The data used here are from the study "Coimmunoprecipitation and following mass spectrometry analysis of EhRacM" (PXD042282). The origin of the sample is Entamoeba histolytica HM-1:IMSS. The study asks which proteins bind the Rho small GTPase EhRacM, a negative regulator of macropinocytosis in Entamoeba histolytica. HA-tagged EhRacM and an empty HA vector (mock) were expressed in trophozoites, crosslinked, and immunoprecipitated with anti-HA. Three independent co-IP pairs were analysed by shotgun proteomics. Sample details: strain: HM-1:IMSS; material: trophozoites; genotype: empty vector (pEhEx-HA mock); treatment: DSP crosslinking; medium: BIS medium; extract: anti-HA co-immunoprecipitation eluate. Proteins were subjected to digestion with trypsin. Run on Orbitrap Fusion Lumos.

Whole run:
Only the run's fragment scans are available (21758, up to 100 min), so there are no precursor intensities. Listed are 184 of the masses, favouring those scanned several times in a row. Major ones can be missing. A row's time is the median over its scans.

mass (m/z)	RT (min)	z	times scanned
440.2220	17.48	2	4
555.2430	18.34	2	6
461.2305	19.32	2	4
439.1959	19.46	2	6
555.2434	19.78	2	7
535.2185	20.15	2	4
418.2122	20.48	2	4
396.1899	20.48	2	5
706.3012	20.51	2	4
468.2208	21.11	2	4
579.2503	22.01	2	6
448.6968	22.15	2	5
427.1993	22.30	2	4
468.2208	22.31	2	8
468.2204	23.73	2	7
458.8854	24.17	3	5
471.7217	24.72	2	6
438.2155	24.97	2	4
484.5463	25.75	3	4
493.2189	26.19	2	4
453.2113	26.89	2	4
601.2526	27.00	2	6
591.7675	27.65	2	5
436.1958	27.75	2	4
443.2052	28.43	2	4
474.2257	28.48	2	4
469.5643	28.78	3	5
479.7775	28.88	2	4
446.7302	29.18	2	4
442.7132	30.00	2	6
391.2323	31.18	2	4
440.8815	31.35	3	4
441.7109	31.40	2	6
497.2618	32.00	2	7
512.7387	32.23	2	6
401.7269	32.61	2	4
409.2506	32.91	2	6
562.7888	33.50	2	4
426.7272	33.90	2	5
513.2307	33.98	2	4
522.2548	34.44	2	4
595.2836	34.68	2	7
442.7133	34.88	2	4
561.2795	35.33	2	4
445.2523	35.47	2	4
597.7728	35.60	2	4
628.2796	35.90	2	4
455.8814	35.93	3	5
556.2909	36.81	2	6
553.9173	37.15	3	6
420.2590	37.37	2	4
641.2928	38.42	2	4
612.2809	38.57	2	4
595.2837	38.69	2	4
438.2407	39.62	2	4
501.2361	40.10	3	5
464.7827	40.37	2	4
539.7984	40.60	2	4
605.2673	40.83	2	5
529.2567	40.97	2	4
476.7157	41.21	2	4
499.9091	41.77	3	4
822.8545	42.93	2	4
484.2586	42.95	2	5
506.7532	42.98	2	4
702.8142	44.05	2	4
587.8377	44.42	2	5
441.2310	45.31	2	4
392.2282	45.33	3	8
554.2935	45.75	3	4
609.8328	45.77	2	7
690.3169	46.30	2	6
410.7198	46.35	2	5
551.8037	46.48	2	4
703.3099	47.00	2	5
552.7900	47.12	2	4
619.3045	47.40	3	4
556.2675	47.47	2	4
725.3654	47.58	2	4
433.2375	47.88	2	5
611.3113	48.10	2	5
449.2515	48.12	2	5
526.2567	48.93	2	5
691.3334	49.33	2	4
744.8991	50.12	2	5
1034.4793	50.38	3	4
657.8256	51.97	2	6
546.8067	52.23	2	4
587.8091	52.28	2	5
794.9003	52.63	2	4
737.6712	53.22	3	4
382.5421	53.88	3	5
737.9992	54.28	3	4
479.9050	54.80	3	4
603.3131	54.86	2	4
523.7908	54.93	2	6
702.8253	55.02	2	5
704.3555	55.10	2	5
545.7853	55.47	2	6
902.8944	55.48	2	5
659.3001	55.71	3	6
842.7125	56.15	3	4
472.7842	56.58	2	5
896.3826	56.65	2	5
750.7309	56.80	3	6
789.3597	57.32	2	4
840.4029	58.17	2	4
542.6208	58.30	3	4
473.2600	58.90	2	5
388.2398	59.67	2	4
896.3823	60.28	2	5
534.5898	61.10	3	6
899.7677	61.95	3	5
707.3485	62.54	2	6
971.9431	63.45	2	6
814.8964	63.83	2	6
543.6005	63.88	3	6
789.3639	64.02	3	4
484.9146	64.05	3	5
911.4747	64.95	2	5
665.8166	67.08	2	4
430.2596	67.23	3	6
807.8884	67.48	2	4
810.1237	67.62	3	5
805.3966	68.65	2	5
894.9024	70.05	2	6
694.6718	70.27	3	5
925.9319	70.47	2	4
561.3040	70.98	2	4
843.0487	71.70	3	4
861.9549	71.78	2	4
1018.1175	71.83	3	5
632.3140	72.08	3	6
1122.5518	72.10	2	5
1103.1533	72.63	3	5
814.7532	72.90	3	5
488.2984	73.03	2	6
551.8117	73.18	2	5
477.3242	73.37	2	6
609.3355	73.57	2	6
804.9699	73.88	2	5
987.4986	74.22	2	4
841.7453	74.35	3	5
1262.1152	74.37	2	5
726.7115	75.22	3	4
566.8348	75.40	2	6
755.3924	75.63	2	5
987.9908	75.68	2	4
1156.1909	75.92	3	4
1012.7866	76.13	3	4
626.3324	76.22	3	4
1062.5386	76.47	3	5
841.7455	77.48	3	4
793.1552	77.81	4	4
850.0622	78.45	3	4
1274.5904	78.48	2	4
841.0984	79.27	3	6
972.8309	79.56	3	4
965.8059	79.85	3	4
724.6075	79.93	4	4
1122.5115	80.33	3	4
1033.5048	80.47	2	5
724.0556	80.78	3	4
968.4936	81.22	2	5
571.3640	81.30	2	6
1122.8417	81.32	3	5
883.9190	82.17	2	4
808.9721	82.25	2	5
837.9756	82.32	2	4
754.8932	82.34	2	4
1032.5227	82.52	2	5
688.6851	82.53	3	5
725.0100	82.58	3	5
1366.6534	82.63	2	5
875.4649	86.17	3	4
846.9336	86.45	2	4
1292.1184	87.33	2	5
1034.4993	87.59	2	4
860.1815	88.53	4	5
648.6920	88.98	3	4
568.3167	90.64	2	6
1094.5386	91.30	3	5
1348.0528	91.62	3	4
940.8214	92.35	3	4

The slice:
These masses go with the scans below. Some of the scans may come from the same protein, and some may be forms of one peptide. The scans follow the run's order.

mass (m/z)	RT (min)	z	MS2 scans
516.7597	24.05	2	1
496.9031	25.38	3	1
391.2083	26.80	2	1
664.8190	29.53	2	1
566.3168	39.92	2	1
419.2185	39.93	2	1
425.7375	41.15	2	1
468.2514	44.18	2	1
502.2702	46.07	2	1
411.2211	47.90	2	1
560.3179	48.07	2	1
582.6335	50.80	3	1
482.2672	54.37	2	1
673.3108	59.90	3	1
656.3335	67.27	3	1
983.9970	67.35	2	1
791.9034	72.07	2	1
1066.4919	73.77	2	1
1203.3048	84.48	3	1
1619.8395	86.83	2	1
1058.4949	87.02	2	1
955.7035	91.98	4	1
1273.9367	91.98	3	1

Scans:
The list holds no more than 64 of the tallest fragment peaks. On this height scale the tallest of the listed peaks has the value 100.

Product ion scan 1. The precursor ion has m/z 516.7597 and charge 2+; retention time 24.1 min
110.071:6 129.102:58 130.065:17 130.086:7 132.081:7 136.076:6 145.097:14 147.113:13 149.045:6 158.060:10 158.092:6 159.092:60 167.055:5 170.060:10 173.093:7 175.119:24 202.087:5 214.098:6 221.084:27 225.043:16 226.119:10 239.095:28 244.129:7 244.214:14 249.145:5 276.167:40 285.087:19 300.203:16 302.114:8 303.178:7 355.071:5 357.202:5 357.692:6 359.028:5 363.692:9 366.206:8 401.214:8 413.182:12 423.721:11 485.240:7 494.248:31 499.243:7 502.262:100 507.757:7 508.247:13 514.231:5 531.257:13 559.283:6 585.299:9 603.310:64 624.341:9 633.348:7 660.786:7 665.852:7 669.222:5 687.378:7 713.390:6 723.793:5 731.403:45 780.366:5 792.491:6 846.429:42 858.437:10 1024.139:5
Matched peaks: 175.119 = y1 | 276.167 = y2 | 502.262 = y4 | 603.310 = y5 | 731.403 = y6 | 366.206 = y6²⁺ | 846.429 = y7 | 423.721 = y7²⁺ | 302.114 = b2 | 531.257 = b4 | 158.092 = y1-NH3 | 485.240 = y4-NH3 | 585.299 = y5-H2O | 713.390 = y6-H2O | 357.202 = y6-H2O²⁺ | 357.692 = y6-NH3²⁺ | 413.182 = b3-NH3 | 514.231 = b4-NH3 | 507.757 = parent-H2O²⁺ | 508.247 = parent-NH3²⁺ | 244.129 = int(DK) | 159.092 = imm(W)
Match: WDKTPETR (prob. 99%)
Source protein: Phosphoglucomutase/phosphomannomutase family protein (EHI_185280, C4M3Z6)

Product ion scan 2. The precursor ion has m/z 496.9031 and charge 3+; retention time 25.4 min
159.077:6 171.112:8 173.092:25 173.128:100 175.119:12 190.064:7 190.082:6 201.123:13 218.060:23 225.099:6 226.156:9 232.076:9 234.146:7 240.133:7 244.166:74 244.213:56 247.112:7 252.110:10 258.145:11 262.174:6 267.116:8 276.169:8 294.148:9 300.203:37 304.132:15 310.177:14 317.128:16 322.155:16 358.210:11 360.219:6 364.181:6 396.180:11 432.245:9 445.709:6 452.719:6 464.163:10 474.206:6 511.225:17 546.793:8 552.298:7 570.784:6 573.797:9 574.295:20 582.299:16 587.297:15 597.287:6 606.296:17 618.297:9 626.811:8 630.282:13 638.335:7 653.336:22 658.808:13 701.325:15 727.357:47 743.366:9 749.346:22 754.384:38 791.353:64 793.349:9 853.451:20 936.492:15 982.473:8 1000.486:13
Matched peaks: 244.166 = y2 | 358.210 = y3 | 582.299 = y5 | 653.336 = y6 | 754.384 = y7 | 853.451 = y8 | 1000.486 = y9 | 658.808 = y12²⁺ | 173.092 = b2 | 226.156 = y2-H2O | 936.492 = y9-CH4SO | 982.473 = y9-H2O | 626.811 = y12-CH4SO²⁺ | 304.132 = int(GVM(ox)) | 317.128 = int(C(cam)GV) | 464.163 = int(C(cam)GVM(ox))
Match: TAC(cam)GVM(ox)VTASHNPK (prob. 99%)
Source protein: Phosphoglucomutase/phosphomannomutase family protein (EHI_185280, C4M3Z6)

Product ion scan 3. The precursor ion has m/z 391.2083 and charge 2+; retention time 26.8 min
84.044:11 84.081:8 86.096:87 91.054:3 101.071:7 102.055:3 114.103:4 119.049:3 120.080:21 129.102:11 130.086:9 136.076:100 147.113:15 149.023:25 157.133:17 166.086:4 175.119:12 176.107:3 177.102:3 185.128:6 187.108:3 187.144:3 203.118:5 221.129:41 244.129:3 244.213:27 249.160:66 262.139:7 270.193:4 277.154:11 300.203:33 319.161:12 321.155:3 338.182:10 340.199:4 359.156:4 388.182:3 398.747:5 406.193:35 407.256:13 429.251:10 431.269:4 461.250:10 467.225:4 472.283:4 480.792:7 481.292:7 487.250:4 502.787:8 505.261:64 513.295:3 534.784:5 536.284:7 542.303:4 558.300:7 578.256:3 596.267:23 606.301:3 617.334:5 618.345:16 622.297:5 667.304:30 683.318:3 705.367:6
Matched peaks: 147.113 = y1 | 262.139 = y2 | 319.161 = y3 | 406.193 = y4 | 505.261 = y5 | 618.345 = y6 | 277.154 = b2 | 129.102 = y1-H2O | 130.086 = y1-NH3 | 244.129 = y2-H2O | 388.182 = y4-H2O | 487.250 = y5-H2O | 249.160 = a2 | 187.108 = int(VS) | 359.156 = int(VSGD) | 84.081 = imm(K-NH3) | 86.096 = imm(L/I) | 136.076 = imm(Y)
Match: YIVSGDK (prob. 99%)
Source protein: Phosphoglucomutase/phosphomannomutase family protein (EHI_185280, C4M3Z6)

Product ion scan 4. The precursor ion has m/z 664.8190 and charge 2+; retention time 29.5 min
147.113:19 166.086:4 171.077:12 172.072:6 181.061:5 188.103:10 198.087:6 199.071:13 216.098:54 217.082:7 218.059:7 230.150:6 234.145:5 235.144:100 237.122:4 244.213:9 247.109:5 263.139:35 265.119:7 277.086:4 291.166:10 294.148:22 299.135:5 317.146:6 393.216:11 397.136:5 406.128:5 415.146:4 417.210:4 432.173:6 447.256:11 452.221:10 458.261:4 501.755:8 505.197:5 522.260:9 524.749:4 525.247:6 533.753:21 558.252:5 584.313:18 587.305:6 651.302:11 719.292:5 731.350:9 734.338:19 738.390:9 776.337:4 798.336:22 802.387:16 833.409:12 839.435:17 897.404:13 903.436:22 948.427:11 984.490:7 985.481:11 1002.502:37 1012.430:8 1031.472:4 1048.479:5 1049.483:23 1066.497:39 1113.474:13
Matched peaks: 147.113 = y1 | 234.145 = y2 | 291.166 = y3 | 447.256 = y5 | 584.313 = y6 | 731.350 = y7 | 802.387 = y8 | 903.436 = y9 | 452.221 = y9²⁺ | 1066.497 = y10 | 533.753 = y10²⁺ | 263.139 = b2 | 738.390 = y8-CH4SO | 839.435 = y9-CH4SO | 1002.502 = y10-CH4SO | 1048.479 = y10-H2O | 501.755 = y10-CH4SO²⁺ | 524.749 = y10-H2O²⁺ | 235.144 = a2 | 237.122 = int(YT-CO) | 247.109 = int(YT-H2O) | 265.119 = int(YT)
Match: YVYTAM(ox)HGVGSK (prob. 99%)
Source protein: Phosphoglucomutase/phosphomannomutase family protein (EHI_185280, C4M3Z6)
Further peaks fit a co-eluting peptide: TNTDVM(ox)EEVM(ox)K (2+, m/z 664.79): 216.098 = b2 | 294.148 = y2 | 317.146 = b3 | 393.216 = y3 | 432.173 = b4 | 522.260 = y4 | 651.302 = y5 | 798.336 = y6 | 897.404 = y7 | 1012.430 = y8 | 1113.474 = y9

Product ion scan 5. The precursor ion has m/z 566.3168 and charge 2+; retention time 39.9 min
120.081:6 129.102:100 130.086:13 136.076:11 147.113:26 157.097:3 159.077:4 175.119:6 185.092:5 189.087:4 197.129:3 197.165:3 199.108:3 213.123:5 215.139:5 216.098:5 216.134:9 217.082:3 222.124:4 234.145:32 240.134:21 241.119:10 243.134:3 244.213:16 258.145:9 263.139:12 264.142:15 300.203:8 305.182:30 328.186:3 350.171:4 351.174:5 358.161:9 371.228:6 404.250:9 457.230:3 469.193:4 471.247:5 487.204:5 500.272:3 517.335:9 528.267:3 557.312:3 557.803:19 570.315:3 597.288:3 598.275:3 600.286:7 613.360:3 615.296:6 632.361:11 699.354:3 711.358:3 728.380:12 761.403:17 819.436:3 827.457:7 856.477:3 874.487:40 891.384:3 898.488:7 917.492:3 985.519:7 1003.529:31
Matched peaks: 147.113 = y1 | 234.145 = y2 | 305.182 = y3 | 404.250 = y4 | 517.335 = y5 | 632.361 = y6 | 761.403 = y7 | 874.487 = y8 | 1003.529 = y9 | 258.145 = b2 | 371.228 = b3 | 500.272 = b4 | 615.296 = b5 | 728.380 = b6 | 827.457 = b7 | 898.488 = b8 | 985.519 = b9 | 129.102 = y1-H2O | 130.086 = y1-NH3 | 216.134 = y2-H2O | 856.477 = y8-H2O | 240.134 = b2-H2O | 241.119 = b2-NH3 | 597.288 = b5-H2O | 598.275 = b5-NH3 | 711.358 = b6-NH3 | 557.312 = parent-H2O²⁺ | 557.803 = parent-NH3²⁺ | 159.077 = int(AS) | 215.139 = int(EI-CO) | 243.134 = int(EI) | 328.186 = int(DLV) | 358.161 = int(IED) | 457.230 = int(EDLV) | 471.247 = int(IEDL) | 487.204 = int(EIED)
Match: KEIEDLVASK (prob. 99%)
Source protein: Phosphoglucomutase/phosphomannomutase family protein (EHI_185280, C4M3Z6)

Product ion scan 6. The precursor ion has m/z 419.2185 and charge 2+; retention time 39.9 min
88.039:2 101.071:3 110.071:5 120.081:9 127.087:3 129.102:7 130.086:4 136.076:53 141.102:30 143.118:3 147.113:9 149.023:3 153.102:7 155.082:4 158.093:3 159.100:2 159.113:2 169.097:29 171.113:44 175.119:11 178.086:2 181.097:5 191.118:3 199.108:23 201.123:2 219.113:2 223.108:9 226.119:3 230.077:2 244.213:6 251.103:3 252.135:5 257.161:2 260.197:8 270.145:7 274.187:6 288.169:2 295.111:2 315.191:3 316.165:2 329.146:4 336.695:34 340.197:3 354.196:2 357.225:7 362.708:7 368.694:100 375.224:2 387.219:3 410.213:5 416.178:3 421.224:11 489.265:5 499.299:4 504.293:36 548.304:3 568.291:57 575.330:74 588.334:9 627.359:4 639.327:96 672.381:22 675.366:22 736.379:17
Matched peaks: 175.119 = y1 | 274.187 = y2 | 421.224 = y3 | 568.291 = y4 | 639.327 = y5 | 736.379 = y6 | 368.694 = y6²⁺ | 199.108 = b2 | 270.145 = b3 | 158.093 = y1-NH3 | 257.161 = y2-NH3 | 357.225 = y3-CH4SO | 504.293 = y4-CH4SO | 575.330 = y5-CH4SO | 672.381 = y6-CH4SO | 336.695 = y6-CH4SO²⁺ | 181.097 = b2-H2O | 252.135 = b3-H2O | 171.113 = a2 | 387.219 = parent-CH4SO²⁺ | 410.213 = parent-H2O²⁺ | 141.102 = int(PA-CO) | 169.097 = int(PA) | 191.118 = int(AF-CO) | 219.113 = int(AF) | 295.111 = int(FM(ox)) | 316.165 = int(PAF) | 120.081 = imm(F)
Match: TPAFM(ox)VR (prob. 99%)
Source protein: Phosphoglucomutase/phosphomannomutase family protein (EHI_185280, C4M3Z6)

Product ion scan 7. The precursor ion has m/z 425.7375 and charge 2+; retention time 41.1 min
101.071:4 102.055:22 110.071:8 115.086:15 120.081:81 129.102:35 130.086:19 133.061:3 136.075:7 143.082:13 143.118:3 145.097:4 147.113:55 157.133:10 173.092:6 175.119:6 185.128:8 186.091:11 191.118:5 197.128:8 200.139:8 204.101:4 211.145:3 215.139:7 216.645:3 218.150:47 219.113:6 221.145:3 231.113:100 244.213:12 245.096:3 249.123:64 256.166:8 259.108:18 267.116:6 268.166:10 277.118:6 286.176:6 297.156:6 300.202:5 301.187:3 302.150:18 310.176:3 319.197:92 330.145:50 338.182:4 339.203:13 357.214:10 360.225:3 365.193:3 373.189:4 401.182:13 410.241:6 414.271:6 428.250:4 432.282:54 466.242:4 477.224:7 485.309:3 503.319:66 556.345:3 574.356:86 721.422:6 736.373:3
Matched peaks: 147.113 = y1 | 218.150 = y2 | 319.197 = y3 | 432.282 = y4 | 216.645 = y4²⁺ | 503.319 = y5 | 574.356 = y6 | 721.422 = y7 | 277.118 = b2 | 129.102 = y1-H2O | 130.086 = y1-NH3 | 200.139 = y2-H2O | 301.187 = y3-H2O | 414.271 = y4-H2O | 485.309 = y5-H2O | 556.345 = y6-H2O | 259.108 = b2-H2O | 330.145 = b3-H2O | 401.182 = b4-H2O | 102.055 = a1 | 249.123 = a2 | 115.086 = int(AA-CO) | 143.082 = int(AA) | 145.097 = int(TA-CO) | 157.133 = int(AI-CO) | 173.092 = int(TA) | 185.128 = int(AI) | 191.118 = int(FA-CO) | 197.128 = int(IT-H2O) | 215.139 = int(IT) | 219.113 = int(FA) | 256.166 = int(AAI) | 268.166 = int(AIT-H2O) | 286.176 = int(AIT) | 357.214 = int(AAIT) | 120.081 = imm(F)
Match: EFAAITAK (prob. 99%)
Source protein: Phosphoglucomutase/phosphomannomutase family protein (EHI_185280, C4M3Z6)

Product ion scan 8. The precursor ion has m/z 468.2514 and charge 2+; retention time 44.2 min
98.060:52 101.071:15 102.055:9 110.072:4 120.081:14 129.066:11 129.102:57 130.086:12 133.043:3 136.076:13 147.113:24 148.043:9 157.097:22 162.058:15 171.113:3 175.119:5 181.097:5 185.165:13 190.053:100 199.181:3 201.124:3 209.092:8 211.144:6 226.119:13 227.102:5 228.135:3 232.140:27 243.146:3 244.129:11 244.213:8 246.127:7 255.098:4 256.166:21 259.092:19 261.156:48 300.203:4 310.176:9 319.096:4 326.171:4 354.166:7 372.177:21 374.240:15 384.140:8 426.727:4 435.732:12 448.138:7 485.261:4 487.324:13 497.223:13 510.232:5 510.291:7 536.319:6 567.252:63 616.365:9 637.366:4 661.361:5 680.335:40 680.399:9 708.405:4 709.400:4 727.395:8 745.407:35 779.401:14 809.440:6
Matched peaks: 175.119 = y1 | 232.140 = y2 | 510.232 = y4 | 567.252 = y5 | 680.335 = y6 | 779.401 = y7 | 157.097 = b2 | 256.166 = b3 | 129.102 = a2 | 136.076 = imm(Y)
Match: GVVIGYDGR (prob. 99%)
Source protein: Phosphoglucomutase/phosphomannomutase family protein (EHI_185280, C4M3Z6)

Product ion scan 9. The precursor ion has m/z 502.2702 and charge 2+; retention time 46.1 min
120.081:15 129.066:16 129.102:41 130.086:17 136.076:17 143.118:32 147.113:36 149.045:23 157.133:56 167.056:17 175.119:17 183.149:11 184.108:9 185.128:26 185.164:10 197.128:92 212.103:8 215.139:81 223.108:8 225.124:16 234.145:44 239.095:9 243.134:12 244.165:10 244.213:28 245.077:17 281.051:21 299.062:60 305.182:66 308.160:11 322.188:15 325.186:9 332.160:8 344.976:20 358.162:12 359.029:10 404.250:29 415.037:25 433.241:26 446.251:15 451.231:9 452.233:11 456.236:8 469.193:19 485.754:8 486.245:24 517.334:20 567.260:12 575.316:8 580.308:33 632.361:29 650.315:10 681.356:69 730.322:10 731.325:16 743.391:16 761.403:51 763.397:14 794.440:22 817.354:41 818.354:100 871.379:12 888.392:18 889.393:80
Relative to scan 5, the neutral mass is about 128.09 Da lighter. Shared peaks include scan 5's y1, y2, y3, y4, y5, y6 and y7. Shifted by that mass: that scan's b3 to 243.134 (b2 here).
Matched peaks: 147.113 = y1 | 234.145 = y2 | 305.182 = y3 | 404.250 = y4 | 517.334 = y5 | 632.361 = y6 | 761.403 = y7 | 243.134 = b2 | 129.102 = y1-H2O | 130.086 = y1-NH3 | 743.391 = y7-H2O | 225.124 = b2-H2O | 469.193 = b4-H2O | 215.139 = a2 | 358.162 = int(IED)
Match: EIEDLVASK (prob. 99%)
Source protein: Phosphoglucomutase/phosphomannomutase family protein (EHI_185280, C4M3Z6)

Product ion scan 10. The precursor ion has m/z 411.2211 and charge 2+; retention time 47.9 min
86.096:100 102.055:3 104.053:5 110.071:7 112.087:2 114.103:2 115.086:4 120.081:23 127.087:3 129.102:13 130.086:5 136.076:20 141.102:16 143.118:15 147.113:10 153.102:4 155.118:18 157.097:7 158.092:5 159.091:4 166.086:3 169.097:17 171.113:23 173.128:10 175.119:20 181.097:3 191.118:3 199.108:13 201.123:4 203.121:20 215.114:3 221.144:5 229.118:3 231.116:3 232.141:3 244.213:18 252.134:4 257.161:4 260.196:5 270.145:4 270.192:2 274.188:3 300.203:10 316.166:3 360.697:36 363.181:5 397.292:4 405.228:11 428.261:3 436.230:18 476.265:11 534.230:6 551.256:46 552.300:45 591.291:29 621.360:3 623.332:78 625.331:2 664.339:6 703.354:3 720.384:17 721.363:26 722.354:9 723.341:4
Against scan 6, this peptide measures about 15.99 Da lighter. Recurring here: that scan's b2, b3, y1 and y2. Moved by the same mass, divided by the ion's charge: scan 6's y3 to 405.228, y4 to 552.300, y5 to 623.332, y6 to 720.384, y6²⁺ to 360.697.
Matched peaks: 175.119 = y1 | 274.188 = y2 | 405.228 = y3 | 552.300 = y4 | 623.332 = y5 | 720.384 = y6 | 360.697 = y6²⁺ | 199.108 = b2 | 270.145 = b3 | 158.092 = y1-NH3 | 257.161 = y2-NH3 | 703.354 = y6-NH3 | 181.097 = b2-H2O | 252.134 = b3-H2O | 171.113 = a2 | 316.166 = int(PAF) | 104.053 = imm(M) | 112.087 = imm(R-NH3) | 120.081 = imm(F)
Match: TPAFMVR (prob. 99%)
Source protein: Phosphoglucomutase/phosphomannomutase family protein (EHI_185280, C4M3Z6)

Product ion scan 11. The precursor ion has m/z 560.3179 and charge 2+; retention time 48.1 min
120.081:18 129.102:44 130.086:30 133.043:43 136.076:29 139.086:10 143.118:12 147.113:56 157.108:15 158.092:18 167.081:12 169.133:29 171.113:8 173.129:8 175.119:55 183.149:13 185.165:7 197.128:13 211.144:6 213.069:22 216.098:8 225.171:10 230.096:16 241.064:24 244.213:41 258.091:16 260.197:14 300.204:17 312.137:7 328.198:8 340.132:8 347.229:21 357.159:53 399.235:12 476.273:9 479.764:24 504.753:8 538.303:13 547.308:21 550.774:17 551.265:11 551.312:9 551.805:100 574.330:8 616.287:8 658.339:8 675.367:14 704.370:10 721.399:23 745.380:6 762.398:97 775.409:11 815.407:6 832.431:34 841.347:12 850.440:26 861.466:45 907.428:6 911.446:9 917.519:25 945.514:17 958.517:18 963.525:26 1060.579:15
Matched peaks: 175.119 = y1 | 574.330 = y6 | 721.399 = y7 | 850.440 = y8 | 963.525 = y9 | 399.235 = b3 | 704.370 = b6 | 775.409 = b7 | 832.431 = b8 | 945.514 = b9 | 157.108 = y1-H2O | 158.092 = y1-NH3 | 328.198 = y3-NH3 | 815.407 = b8-NH3 | 917.519 = a9 | 551.312 = parent-H2O²⁺ | 551.805 = parent-NH3²⁺ | 120.081 = imm(F)
Match: RIEFGTAGLR (prob. 99%)
Source protein: Phosphoglucomutase/phosphomannomutase family protein (EHI_185280, C4M3Z6)

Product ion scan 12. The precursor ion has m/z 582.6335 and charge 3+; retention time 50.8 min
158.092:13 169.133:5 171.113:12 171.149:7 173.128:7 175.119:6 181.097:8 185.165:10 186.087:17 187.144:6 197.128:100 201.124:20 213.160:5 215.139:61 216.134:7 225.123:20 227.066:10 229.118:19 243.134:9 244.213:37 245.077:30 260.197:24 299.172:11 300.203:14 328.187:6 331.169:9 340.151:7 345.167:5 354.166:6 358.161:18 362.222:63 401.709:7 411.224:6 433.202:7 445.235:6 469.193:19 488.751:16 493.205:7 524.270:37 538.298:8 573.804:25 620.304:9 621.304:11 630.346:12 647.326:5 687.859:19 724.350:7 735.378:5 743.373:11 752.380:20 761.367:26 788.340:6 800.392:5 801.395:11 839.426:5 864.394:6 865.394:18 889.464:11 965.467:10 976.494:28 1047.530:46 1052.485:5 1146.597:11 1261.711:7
Compared with scan 9, this peptide measures about 742.35 Da heavier. The peaks in common include that scan's b2. Shifted by that mass: scan 9's y1 to 889.464 (y7 here), y2 to 976.494 (y8 here), y3 to 1047.530 (y9 here), y4 to 1146.597 (y10 here).
Matched peaks: 260.197 = y2 | 647.326 = y5 | 761.367 = y6 | 889.464 = y7 | 445.235 = y7²⁺ | 976.494 = y8 | 488.751 = y8²⁺ | 1047.530 = y9 | 524.270 = y9²⁺ | 1146.597 = y10 | 573.804 = y10²⁺ | 630.346 = y11²⁺ | 687.859 = y12²⁺ | 752.380 = y13²⁺ | 243.134 = b2 | 800.392 = b14²⁺ | 743.373 = y13-H2O²⁺ | 225.123 = b2-H2O | 354.166 = b3-H2O | 469.193 = b4-H2O | 215.139 = a2 | 171.113 = int(VA) | 185.165 = int(LV-CO) | 201.124 = int(DL-CO) | 213.160 = int(LV) | 216.134 = int(SK) | 227.066 = int(ED-H2O) | 229.118 = int(DL) | 245.077 = int(ED) | 328.187 = int(DLV) | 340.151 = int(IED-H2O) | 358.161 = int(IED)
Match: EIEDLVASKNEEELK (prob. 99%)
Source protein: Phosphoglucomutase/phosphomannomutase family protein (EHI_185280, C4M3Z6)

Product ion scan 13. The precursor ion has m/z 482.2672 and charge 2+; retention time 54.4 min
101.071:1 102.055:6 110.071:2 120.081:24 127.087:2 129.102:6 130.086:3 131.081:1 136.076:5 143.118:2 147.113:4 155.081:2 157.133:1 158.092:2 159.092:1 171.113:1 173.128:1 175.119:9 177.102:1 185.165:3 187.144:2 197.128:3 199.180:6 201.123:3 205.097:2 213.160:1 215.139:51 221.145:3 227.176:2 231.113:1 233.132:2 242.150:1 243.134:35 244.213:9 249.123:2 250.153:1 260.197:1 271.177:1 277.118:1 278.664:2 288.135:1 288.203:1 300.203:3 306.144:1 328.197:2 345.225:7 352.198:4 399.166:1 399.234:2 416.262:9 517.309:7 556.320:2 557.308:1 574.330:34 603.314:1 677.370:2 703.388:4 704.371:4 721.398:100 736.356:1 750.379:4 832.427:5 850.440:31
Against scan 11, the neutral mass is about 156.10 Da lighter. The peaks in common include that scan's y1, y6, y7 and y8. Moved by the same mass: that scan's b3 to 243.134 (b2 here).
Matched peaks: 175.119 = y1 | 288.203 = y2 | 345.225 = y3 | 416.262 = y4 | 517.309 = y5 | 574.330 = y6 | 721.398 = y7 | 850.440 = y8 | 243.134 = b2 | 158.092 = y1-NH3 | 271.177 = y2-NH3 | 328.197 = y3-NH3 | 399.234 = y4-NH3 | 250.153 = y5-H2O²⁺ | 556.320 = y6-H2O | 557.308 = y6-NH3 | 278.664 = y6-H2O²⁺ | 703.388 = y7-H2O | 704.371 = y7-NH3 | 352.198 = y7-H2O²⁺ | 832.427 = y8-H2O | 215.139 = a2 | 143.118 = int(GL-CO) | 171.113 = int(GL) | 177.102 = int(FG-CO) | 205.097 = int(FG) | 242.150 = int(AGL) | 249.123 = int(EF-CO) | 277.118 = int(EF) | 288.135 = int(FGT-H2O) | 306.144 = int(FGT) | 102.055 = imm(E) | 120.081 = imm(F)
Match: IEFGTAGLR (prob. 99%)
Source protein: Phosphoglucomutase/phosphomannomutase family protein (EHI_185280, C4M3Z6)

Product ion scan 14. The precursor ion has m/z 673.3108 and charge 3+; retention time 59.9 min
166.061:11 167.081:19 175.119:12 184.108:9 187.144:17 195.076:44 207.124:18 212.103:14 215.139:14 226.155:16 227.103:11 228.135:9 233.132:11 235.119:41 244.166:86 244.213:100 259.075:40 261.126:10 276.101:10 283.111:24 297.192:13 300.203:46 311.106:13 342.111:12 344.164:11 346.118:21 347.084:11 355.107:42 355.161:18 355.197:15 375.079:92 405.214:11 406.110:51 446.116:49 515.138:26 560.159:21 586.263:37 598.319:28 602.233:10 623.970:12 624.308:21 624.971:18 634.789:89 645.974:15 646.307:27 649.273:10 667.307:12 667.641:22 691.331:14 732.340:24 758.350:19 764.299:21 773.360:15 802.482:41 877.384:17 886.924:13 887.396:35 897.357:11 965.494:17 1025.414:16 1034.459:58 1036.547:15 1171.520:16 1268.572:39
Matched peaks: 244.166 = y2 | 598.319 = y5 | 758.350 = y6 | 887.396 = y7 | 1034.459 = y8 | 1171.520 = y9 | 586.263 = y9²⁺ | 1268.572 = y10 | 634.789 = y10²⁺ | 691.331 = y11²⁺ | 276.101 = b2 | 226.155 = y2-H2O | 355.197 = y3-NH3 | 212.103 = b2-CH4SO | 259.075 = b2-NH3 | 406.110 = b3-NH3 | 732.340 = b6-H2O | 667.307 = parent-H2O³⁺ | 667.641 = parent-NH3³⁺ | 355.161 = int(PEQ)
Match: QM(ox)M(ox)LTIPHFEC(cam)PEQPK (prob. 99%)
Source protein: Phosphoglucomutase/phosphomannomutase family protein (EHI_185280, C4M3Z6)

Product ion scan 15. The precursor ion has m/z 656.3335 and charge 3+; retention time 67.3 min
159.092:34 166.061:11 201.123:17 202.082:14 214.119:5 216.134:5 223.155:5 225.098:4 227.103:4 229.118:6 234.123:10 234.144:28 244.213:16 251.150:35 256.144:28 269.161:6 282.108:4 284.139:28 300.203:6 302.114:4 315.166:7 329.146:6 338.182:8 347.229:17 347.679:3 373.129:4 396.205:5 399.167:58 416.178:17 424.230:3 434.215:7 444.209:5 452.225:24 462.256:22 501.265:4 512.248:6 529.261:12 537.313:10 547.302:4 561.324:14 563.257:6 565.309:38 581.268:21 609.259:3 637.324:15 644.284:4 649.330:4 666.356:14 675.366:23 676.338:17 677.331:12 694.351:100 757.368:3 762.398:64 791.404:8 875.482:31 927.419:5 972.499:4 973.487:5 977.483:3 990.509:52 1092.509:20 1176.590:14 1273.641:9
Matched peaks: 234.144 = y2 | 347.229 = y3 | 462.256 = y4 | 561.324 = y5 | 675.366 = y6 | 762.398 = y7 | 875.482 = y8 | 990.509 = y9 | 1176.590 = y10 | 1273.641 = y11 | 637.324 = y11²⁺ | 251.150 = b2 | 338.182 = b3 | 452.225 = b4 | 565.309 = b5 | 694.351 = b6 | 347.679 = b6²⁺ | 791.404 = b7 | 396.205 = b7²⁺ | 977.483 = b8 | 1092.509 = b9 | 216.134 = y2-H2O | 972.499 = y9-H2O | 973.487 = y9-NH3 | 434.215 = b4-H2O | 547.302 = b5-H2O | 676.338 = b6-H2O | 677.331 = b6-NH3 | 223.155 = a2 | 424.230 = a4 | 537.313 = a5 | 666.356 = a6 | 201.123 = int(LS) | 202.082 = int(SN) | 214.119 = int(NV) | 225.098 = int(HS) | 227.103 = int(EP) | 229.118 = int(DL) | 256.144 = int(PW-CO) | 284.139 = int(PW) | 302.114 = int(WD) | 315.166 = int(SNL) | 329.146 = int(NVD) | 399.167 = int(PWD) | 416.178 = int(SNVD) | 444.209 = int(SNLE) | 512.248 = int(PWDL) | 159.092 = imm(W)
Match: IHSNLEPWDLSNVDISK (prob. 99%)
Source protein: Phosphoglucomutase/phosphomannomutase family protein (EHI_185280, C4M3Z6)

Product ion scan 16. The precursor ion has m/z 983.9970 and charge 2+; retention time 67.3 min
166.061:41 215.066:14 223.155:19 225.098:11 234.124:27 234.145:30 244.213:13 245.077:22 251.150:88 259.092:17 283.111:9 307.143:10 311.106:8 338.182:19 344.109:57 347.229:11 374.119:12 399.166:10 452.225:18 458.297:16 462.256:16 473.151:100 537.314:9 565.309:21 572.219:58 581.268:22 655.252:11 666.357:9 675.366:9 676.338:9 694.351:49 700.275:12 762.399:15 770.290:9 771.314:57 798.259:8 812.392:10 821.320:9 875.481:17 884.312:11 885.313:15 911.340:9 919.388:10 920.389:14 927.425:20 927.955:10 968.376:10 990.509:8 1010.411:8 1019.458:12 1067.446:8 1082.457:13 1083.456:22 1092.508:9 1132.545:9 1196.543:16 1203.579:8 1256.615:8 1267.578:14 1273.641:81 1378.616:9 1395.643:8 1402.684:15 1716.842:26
Same neutral mass as scan 15, in a different charge state and at about the same time. Shared peaks include scan 15's y2, y3, y4, y6, y7, y8, y9 and y11.
Matched peaks: 234.145 = y2 | 347.229 = y3 | 462.256 = y4 | 675.366 = y6 | 762.399 = y7 | 875.481 = y8 | 990.509 = y9 | 1273.641 = y11 | 1402.684 = y12 | 1716.842 = y15 | 251.150 = b2 | 338.182 = b3 | 452.225 = b4 | 565.309 = b5 | 694.351 = b6 | 1092.508 = b9 | 1256.615 = y11-NH3 | 676.338 = b6-H2O | 223.155 = a2 | 537.314 = a5 | 666.357 = a6 | 399.166 = int(PWD)
Match: IHSNLEPWDLSNVDISK (prob. 99%)
Source protein: Phosphoglucomutase/phosphomannomutase family protein (EHI_185280, C4M3Z6)
Further peaks fit a co-eluting peptide: M(ox)YAGEDDLVVAEVDC(cam)TANQETC(cam)NKYEVHGYPTLK (4+, m/z 984.69): 311.106 = b2 | 458.297 = y4 | 798.259 = b7 | 911.340 = b8 | 1010.411 = b9

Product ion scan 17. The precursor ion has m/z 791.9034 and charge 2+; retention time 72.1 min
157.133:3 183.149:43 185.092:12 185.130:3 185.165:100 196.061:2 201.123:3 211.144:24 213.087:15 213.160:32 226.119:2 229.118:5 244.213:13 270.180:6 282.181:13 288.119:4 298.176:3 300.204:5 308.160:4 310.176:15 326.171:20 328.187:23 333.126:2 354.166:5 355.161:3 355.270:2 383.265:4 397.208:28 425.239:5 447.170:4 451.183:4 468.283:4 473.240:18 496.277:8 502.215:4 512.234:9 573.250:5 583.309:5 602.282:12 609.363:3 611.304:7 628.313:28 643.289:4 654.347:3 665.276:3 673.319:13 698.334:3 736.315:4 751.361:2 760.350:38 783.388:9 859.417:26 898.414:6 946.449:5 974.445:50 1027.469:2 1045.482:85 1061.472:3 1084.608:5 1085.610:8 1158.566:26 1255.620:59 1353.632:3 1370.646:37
Matched peaks: 310.176 = y2 | 473.240 = y3 | 602.282 = y4 | 673.319 = y5 | 760.350 = y6 | 859.417 = y7 | 974.445 = y8 | 1045.482 = y9 | 1158.566 = y10 | 1255.620 = y11 | 628.313 = y11²⁺ | 1370.646 = y12 | 213.160 = b2 | 328.187 = b3 | 425.239 = b4 | 609.363 = b6 | 1027.469 = y9-H2O | 1353.632 = y12-NH3 | 185.165 = a2 | 783.388 = parent-NH3²⁺ | 157.133 = int(LA-CO) | 183.149 = int(PL-CO) | 185.092 = int(DP-CO) | 185.130 = int(LA) | 201.123 = int(ID-CO) | 211.144 = int(PL) | 213.087 = int(DP) | 229.118 = int(ID) | 282.181 = int(PLA) | 288.119 = int(SAE) | 326.171 = int(IDP) | 397.208 = int(DPLA) | 451.183 = int(SAEY) | 496.277 = int(PLADV) | 583.309 = int(PLADVS)
Match: VIDPLADVSAEYYK (prob. 99%)
Source protein: Phosphoglucomutase/phosphomannomutase family protein (EHI_185280, C4M3Z6)

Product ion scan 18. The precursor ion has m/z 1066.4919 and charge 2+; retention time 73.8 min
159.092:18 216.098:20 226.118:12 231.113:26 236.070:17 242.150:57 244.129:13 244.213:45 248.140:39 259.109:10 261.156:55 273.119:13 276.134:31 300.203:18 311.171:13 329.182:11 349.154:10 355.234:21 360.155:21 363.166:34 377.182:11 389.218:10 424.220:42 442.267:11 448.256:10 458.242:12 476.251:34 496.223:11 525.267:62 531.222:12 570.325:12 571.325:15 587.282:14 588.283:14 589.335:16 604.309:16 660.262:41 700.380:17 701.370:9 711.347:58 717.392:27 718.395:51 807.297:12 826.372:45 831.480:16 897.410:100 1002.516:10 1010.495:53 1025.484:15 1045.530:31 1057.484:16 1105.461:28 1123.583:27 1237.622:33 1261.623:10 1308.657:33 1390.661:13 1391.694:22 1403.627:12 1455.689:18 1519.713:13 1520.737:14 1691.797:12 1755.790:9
Matched peaks: 261.156 = y2 | 424.220 = y3 | 525.267 = y4 | 711.347 = y5 | 826.372 = y6 | 897.410 = y7 | 1010.495 = y8 | 1123.583 = y9 | 1237.622 = y10 | 1308.657 = y11 | 1455.689 = y12 | 1755.790 = y15 | 276.134 = b2 | 377.182 = b3 | 244.129 = y2-NH3 | 1391.694 = y12-CH4SO | 1520.737 = y13-CH4SO | 1691.797 = y15-CH4SO | 259.109 = b2-NH3 | 360.155 = b3-NH3 | 531.222 = b5-NH3 | 660.262 = b6-NH3 | 807.297 = b7-NH3 | 1105.461 = b10-NH3 | 1403.627 = b13-H2O | 248.140 = a2 | 1057.484 = parent-H2O²⁺ | 273.119 = int(TGN) | 159.092 = imm(W)
Match: QFTGNEM(ox)ANLIADWTYNK (prob. 99%)
Source protein: Phosphoglucomutase/phosphomannomutase family protein (EHI_185280, C4M3Z6)

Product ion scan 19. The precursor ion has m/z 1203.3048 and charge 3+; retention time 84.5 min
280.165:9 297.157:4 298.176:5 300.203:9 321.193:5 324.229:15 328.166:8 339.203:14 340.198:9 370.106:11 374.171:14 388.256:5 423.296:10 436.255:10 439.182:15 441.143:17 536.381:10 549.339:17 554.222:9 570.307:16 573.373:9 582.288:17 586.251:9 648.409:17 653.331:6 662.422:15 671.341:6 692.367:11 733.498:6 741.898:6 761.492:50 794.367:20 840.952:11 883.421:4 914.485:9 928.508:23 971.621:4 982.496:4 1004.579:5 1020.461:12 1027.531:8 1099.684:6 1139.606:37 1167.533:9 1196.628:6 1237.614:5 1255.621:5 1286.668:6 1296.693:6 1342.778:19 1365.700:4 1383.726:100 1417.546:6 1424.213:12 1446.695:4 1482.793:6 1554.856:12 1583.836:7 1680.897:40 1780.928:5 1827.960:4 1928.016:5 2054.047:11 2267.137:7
Matched peaks: 388.256 = y4 | 573.373 = y6 | 928.508 = y9 | 1139.606 = y11 | 570.307 = y11²⁺ | 1286.668 = y12 | 1383.726 = y13 | 692.367 = y13²⁺ | 1482.793 = y14 | 741.898 = y14²⁺ | 1583.836 = y15 | 1680.897 = y16 | 840.952 = y16²⁺ | 1827.960 = y17 | 914.485 = y17²⁺ | 2054.047 = y19 | 1027.531 = y19²⁺ | 1424.213 = y26²⁺ | 339.203 = b3 | 436.255 = b4 | 549.339 = b5 | 662.422 = b6 | 761.492 = b7 | 971.621 = b9 | 1099.684 = b10 | 1342.778 = b12 | 1554.856 = b14 | 1928.016 = b17 | 321.193 = b3-H2O | 733.498 = a7 | 280.165 = int(PTV-H2O) | 298.176 = int(PTV) | 324.229 = int(PIL) | 374.171 = int(PEF) | 423.296 = int(PILV) | 439.182 = int(EPDP) | 582.288 = int(PLQNE) | 586.251 = int(PDPEF) | 648.409 = int(PQPILV) | 671.341 = int(PEFPTV)
Match: LPQPILVPLQNEPDPEFPTVPFPNPEEGKGALK (prob. 99%)
Source protein: Phosphoglucomutase/phosphomannomutase family protein (EHI_185280, C4M3Z6)

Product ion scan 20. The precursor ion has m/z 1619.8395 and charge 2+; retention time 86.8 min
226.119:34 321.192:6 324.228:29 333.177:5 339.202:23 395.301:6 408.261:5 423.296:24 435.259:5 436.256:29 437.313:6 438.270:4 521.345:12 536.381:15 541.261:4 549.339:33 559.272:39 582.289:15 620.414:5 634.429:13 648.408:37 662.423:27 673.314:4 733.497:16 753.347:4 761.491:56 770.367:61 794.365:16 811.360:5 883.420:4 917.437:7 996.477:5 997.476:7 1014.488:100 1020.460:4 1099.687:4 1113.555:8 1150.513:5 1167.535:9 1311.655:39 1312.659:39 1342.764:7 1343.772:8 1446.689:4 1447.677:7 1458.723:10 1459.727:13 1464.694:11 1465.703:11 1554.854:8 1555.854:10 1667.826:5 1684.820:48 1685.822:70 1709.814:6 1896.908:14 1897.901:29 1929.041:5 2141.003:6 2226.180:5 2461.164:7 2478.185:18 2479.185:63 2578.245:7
Relative to scan 19, the neutral mass is about 369.23 Da lighter. The peaks in common include scan 19's b3, b4, b5, b6, b7, b10, b12 and b14. Moved by the same mass: that scan's y9 to 559.272 (y5 here), y11 to 770.367 (y7 here), y12 to 917.437 (y8 here), y13 to 1014.488 (y9 here), y14 to 1113.555 (y10 here).
Matched peaks: 333.177 = y3 | 559.272 = y5 | 673.314 = y6 | 770.367 = y7 | 917.437 = y8 | 1014.488 = y9 | 1113.555 = y10 | 1311.655 = y12 | 1458.723 = y13 | 1684.820 = y15 | 1896.908 = y17 | 2478.185 = y22 | 339.202 = b3 | 436.256 = b4 | 549.339 = b5 | 662.423 = b6 | 761.491 = b7 | 1099.687 = b10 | 1342.764 = b12 | 1554.854 = b14 | 541.261 = y5-H2O | 753.347 = y7-NH3 | 996.477 = y9-H2O | 2461.164 = y22-NH3 | 321.192 = b3-H2O | 408.261 = a4 | 521.345 = a5 | 634.429 = a6 | 733.497 = a7 | 226.119 = int(PQ) | 324.228 = int(PIL) | 423.296 = int(PILV) | 438.270 = int(VPLQ) | 582.289 = int(PLQNE) | 648.408 = int(PQPILV) | 1312.659 = y12+i | 1343.772 = b12+i | 1459.727 = y13+i | 1555.854 = b14+i | 1685.822 = y15+i | 1897.901 = y17+i
Match: LPQPILVPLQNEPDPEFPTVPFPNPEEGK (prob. 99%)
Source protein: Phosphoglucomutase/phosphomannomutase family protein (EHI_185280, C4M3Z6)

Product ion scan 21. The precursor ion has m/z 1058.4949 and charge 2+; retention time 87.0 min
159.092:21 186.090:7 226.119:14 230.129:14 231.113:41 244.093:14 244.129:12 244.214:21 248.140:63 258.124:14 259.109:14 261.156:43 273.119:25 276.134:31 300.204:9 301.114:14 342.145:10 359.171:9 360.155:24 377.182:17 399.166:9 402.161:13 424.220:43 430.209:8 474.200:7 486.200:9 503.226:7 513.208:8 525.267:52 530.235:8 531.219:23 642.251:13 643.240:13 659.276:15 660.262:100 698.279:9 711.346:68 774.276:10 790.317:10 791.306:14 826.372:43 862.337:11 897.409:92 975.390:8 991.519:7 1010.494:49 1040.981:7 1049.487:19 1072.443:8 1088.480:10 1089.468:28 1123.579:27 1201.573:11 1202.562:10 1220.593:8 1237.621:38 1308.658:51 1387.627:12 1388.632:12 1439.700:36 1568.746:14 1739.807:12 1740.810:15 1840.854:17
Relative to scan 18, the neutral mass is about 15.99 Da lighter. Shared peaks include that scan's y4, y5, y6, y7, y8, y9, y10 and y11. Shifted by that mass: scan 18's y12 to 1439.700, y15 to 1739.807.
Matched peaks: 261.156 = y2 | 424.220 = y3 | 525.267 = y4 | 711.346 = y5 | 826.372 = y6 | 897.409 = y7 | 1010.494 = y8 | 1123.579 = y9 | 1237.621 = y10 | 1308.658 = y11 | 1439.700 = y12 | 1568.746 = y13 | 1739.807 = y15 | 1840.854 = y16 | 276.134 = b2 | 377.182 = b3 | 244.129 = y2-NH3 | 1220.593 = y10-NH3 | 258.124 = b2-H2O | 259.109 = b2-NH3 | 359.171 = b3-H2O | 360.155 = b3-NH3 | 530.235 = b5-H2O | 531.219 = b5-NH3 | 659.276 = b6-H2O | 660.262 = b6-NH3 | 790.317 = b7-H2O | 791.306 = b7-NH3 | 862.337 = b8-NH3 | 1088.480 = b10-H2O | 1089.468 = b10-NH3 | 1201.573 = b11-H2O | 1202.562 = b11-NH3 | 1387.627 = b13-H2O | 248.140 = a2 | 1049.487 = parent-H2O²⁺ | 244.093 = int(NE) | 273.119 = int(TGN) | 301.114 = int(GNE) | 402.161 = int(TGNE) | 430.209 = int(MANL) | 474.200 = int(ADWT) | 159.092 = imm(W) | 1388.632 = b13-H2O+i | 1740.810 = y15+i
Match: QFTGNEMANLIADWTYNK (prob. 99%)
Source protein: Phosphoglucomutase/phosphomannomutase family protein (EHI_185280, C4M3Z6)

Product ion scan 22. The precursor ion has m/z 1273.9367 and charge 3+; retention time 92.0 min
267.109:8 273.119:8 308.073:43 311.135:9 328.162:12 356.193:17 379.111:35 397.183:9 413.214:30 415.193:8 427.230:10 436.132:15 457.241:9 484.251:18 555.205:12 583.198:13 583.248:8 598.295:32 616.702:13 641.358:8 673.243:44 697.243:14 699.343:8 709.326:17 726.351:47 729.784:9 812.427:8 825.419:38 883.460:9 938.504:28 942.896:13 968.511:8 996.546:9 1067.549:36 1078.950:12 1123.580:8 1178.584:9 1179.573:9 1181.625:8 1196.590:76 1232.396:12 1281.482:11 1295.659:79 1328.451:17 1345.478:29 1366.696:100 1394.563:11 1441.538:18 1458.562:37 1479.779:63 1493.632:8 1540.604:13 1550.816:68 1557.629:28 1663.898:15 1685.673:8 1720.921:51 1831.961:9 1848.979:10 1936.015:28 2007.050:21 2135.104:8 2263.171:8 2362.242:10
Matched peaks: 413.214 = y3 | 484.251 = y4 | 598.295 = y5 | 726.351 = y6 | 825.419 = y7 | 938.504 = y8 | 1067.549 = y9 | 1196.590 = y10 | 1295.659 = y11 | 1366.696 = y12 | 1479.779 = y13 | 1550.816 = y14 | 1663.898 = y15 | 1720.921 = y16 | 1848.979 = y17 | 1936.015 = y18 | 968.511 = y18²⁺ | 2007.050 = y19 | 2135.104 = y20 | 2263.171 = y21 | 2362.242 = y22 | 1181.625 = y22²⁺ | 308.073 = b2 | 379.111 = b3 | 436.132 = b4 | 583.198 = b5 | 697.243 = b6 | 1232.396 = b10 | 1345.478 = b11 | 1458.562 = b12 | 1557.629 = b13 | 709.326 = y6-NH3 | 1178.584 = y10-H2O | 1179.573 = y10-NH3 | 1831.961 = y17-NH3 | 1123.580 = y21-NH3²⁺ | 1281.482 = b11-CH4SO | 1328.451 = b11-NH3 | 1394.563 = b12-CH4SO | 1441.538 = b12-NH3 | 1493.632 = b13-CH4SO | 1540.604 = b13-NH3 | 555.205 = a5 | 267.109 = int(HE) | 273.119 = int(SQG) | 328.162 = int(QQA) | 356.193 = int(VQQ) | 415.193 = int(QQAS) | 427.230 = int(VQQA)
Match: M(ox)C(cam)AGFNC(cam)M(ox)NNLIVQQASQGLALAVEELVQNAHEK (prob. 99%)
Source protein: Phosphoglucomutase/phosphomannomutase family protein (EHI_185280, C4M3Z6)

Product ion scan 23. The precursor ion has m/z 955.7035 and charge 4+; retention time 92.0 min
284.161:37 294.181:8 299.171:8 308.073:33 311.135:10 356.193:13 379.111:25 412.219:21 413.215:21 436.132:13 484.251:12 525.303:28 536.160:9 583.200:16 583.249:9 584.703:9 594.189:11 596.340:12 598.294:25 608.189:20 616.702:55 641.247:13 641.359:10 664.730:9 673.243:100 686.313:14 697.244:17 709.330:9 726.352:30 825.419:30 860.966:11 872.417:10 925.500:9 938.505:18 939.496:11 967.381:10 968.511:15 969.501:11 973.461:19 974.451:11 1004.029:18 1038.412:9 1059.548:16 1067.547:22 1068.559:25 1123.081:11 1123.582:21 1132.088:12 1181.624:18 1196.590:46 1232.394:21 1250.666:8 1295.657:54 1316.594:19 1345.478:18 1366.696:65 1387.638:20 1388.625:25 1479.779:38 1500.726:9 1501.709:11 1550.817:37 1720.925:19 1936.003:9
The same neutral mass as scan 22, at another charge and at about the same time. Shared peaks include that scan's y11, y12, y13, y14, y16, y18, y18²⁺ and y22²⁺.
Matched peaks: 413.215 = y3 | 484.251 = y4 | 598.294 = y5 | 726.352 = y6 | 825.419 = y7 | 938.505 = y8 | 1067.547 = y9 | 1196.590 = y10 | 1295.657 = y11 | 1366.696 = y12 | 1479.779 = y13 | 1550.817 = y14 | 1720.925 = y16 | 860.966 = y16²⁺ | 1936.003 = y18 | 968.511 = y18²⁺ | 1004.029 = y19²⁺ | 1132.088 = y21²⁺ | 1181.624 = y22²⁺ | 939.496 = y26³⁺ | 308.073 = b2 | 379.111 = b3 | 436.132 = b4 | 583.200 = b5 | 697.244 = b6 | 1232.394 = b10 | 1345.478 = b11 | 709.330 = y6-NH3 | 1059.548 = y20-NH3²⁺ | 1123.081 = y21-H2O²⁺ | 1123.582 = y21-NH3²⁺ | 299.171 = int(QGL) | 356.193 = int(VQQ) | 536.160 = int(NC(cam)M(ox)N) | 1068.559 = y9+i
Match: M(ox)C(cam)AGFNC(cam)M(ox)NNLIVQQASQGLALAVEELVQNAHEK (prob. 99%)
Source protein: Phosphoglucomutase/phosphomannomutase family protein (EHI_185280, C4M3Z6)

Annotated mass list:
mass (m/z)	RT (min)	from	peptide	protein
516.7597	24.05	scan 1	WDKTPETR	Phosphoglucomutase/phosphomannomutase family protein (C4M3Z6)
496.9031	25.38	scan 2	TAC(cam)GVM(ox)VTASHNPK	Phosphoglucomutase/phosphomannomutase family protein (C4M3Z6)
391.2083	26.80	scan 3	YIVSGDK	Phosphoglucomutase/phosphomannomutase family protein (C4M3Z6)
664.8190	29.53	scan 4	YVYTAM(ox)HGVGSK	Phosphoglucomutase/phosphomannomutase family protein (C4M3Z6)
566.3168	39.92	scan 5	KEIEDLVASK	Phosphoglucomutase/phosphomannomutase family protein (C4M3Z6)
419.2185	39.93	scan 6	TPAFM(ox)VR	Phosphoglucomutase/phosphomannomutase family protein (C4M3Z6)
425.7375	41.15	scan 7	EFAAITAK	Phosphoglucomutase/phosphomannomutase family protein (C4M3Z6)
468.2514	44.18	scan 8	GVVIGYDGR	Phosphoglucomutase/phosphomannomutase family protein (C4M3Z6)
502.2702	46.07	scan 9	EIEDLVASK	Phosphoglucomutase/phosphomannomutase family protein (C4M3Z6)
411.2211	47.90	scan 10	TPAFMVR	Phosphoglucomutase/phosphomannomutase family protein (C4M3Z6)
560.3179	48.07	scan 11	RIEFGTAGLR	Phosphoglucomutase/phosphomannomutase family protein (C4M3Z6)
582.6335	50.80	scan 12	EIEDLVASKNEEELK	Phosphoglucomutase/phosphomannomutase family protein (C4M3Z6)
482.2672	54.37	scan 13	IEFGTAGLR	Phosphoglucomutase/phosphomannomutase family protein (C4M3Z6)
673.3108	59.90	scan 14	QM(ox)M(ox)LTIPHFEC(cam)PEQPK	Phosphoglucomutase/phosphomannomutase family protein (C4M3Z6)
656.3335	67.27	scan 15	IHSNLEPWDLSNVDISK	Phosphoglucomutase/phosphomannomutase family protein (C4M3Z6)
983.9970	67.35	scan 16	IHSNLEPWDLSNVDISK	Phosphoglucomutase/phosphomannomutase family protein (C4M3Z6)
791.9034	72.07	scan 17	VIDPLADVSAEYYK	Phosphoglucomutase/phosphomannomutase family protein (C4M3Z6)
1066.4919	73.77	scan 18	QFTGNEM(ox)ANLIADWTYNK	Phosphoglucomutase/phosphomannomutase family protein (C4M3Z6)
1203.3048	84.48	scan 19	LPQPILVPLQNEPDPEFPTVPFPNPEEGKGALK	Phosphoglucomutase/phosphomannomutase family protein (C4M3Z6)
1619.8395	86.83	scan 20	LPQPILVPLQNEPDPEFPTVPFPNPEEGK	Phosphoglucomutase/phosphomannomutase family protein (C4M3Z6)
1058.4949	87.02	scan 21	QFTGNEMANLIADWTYNK	Phosphoglucomutase/phosphomannomutase family protein (C4M3Z6)
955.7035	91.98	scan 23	M(ox)C(cam)AGFNC(cam)M(ox)NNLIVQQASQGLALAVEELVQNAHEK	Phosphoglucomutase/phosphomannomutase family protein (C4M3Z6)
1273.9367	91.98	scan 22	M(ox)C(cam)AGFNC(cam)M(ox)NNLIVQQASQGLALAVEELVQNAHEK	Phosphoglucomutase/phosphomannomutase family protein (C4M3Z6)

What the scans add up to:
- Scans 1, 2, 3, 4, 5, 6, 7, 8, 9, 10, 11, 12, 13, 14, 15, 16, 17, 18, 19, 20, 21, 22 and 23: 19 peptides of Phosphoglucomutase/phosphomannomutase family protein (EHI_185280, C4M3Z6). These scans cover residues 25-48, 54-63, 66-108, 113-120, 150-163, 190-236, 239-250, 261-293 and 329-360 of its 594 residues.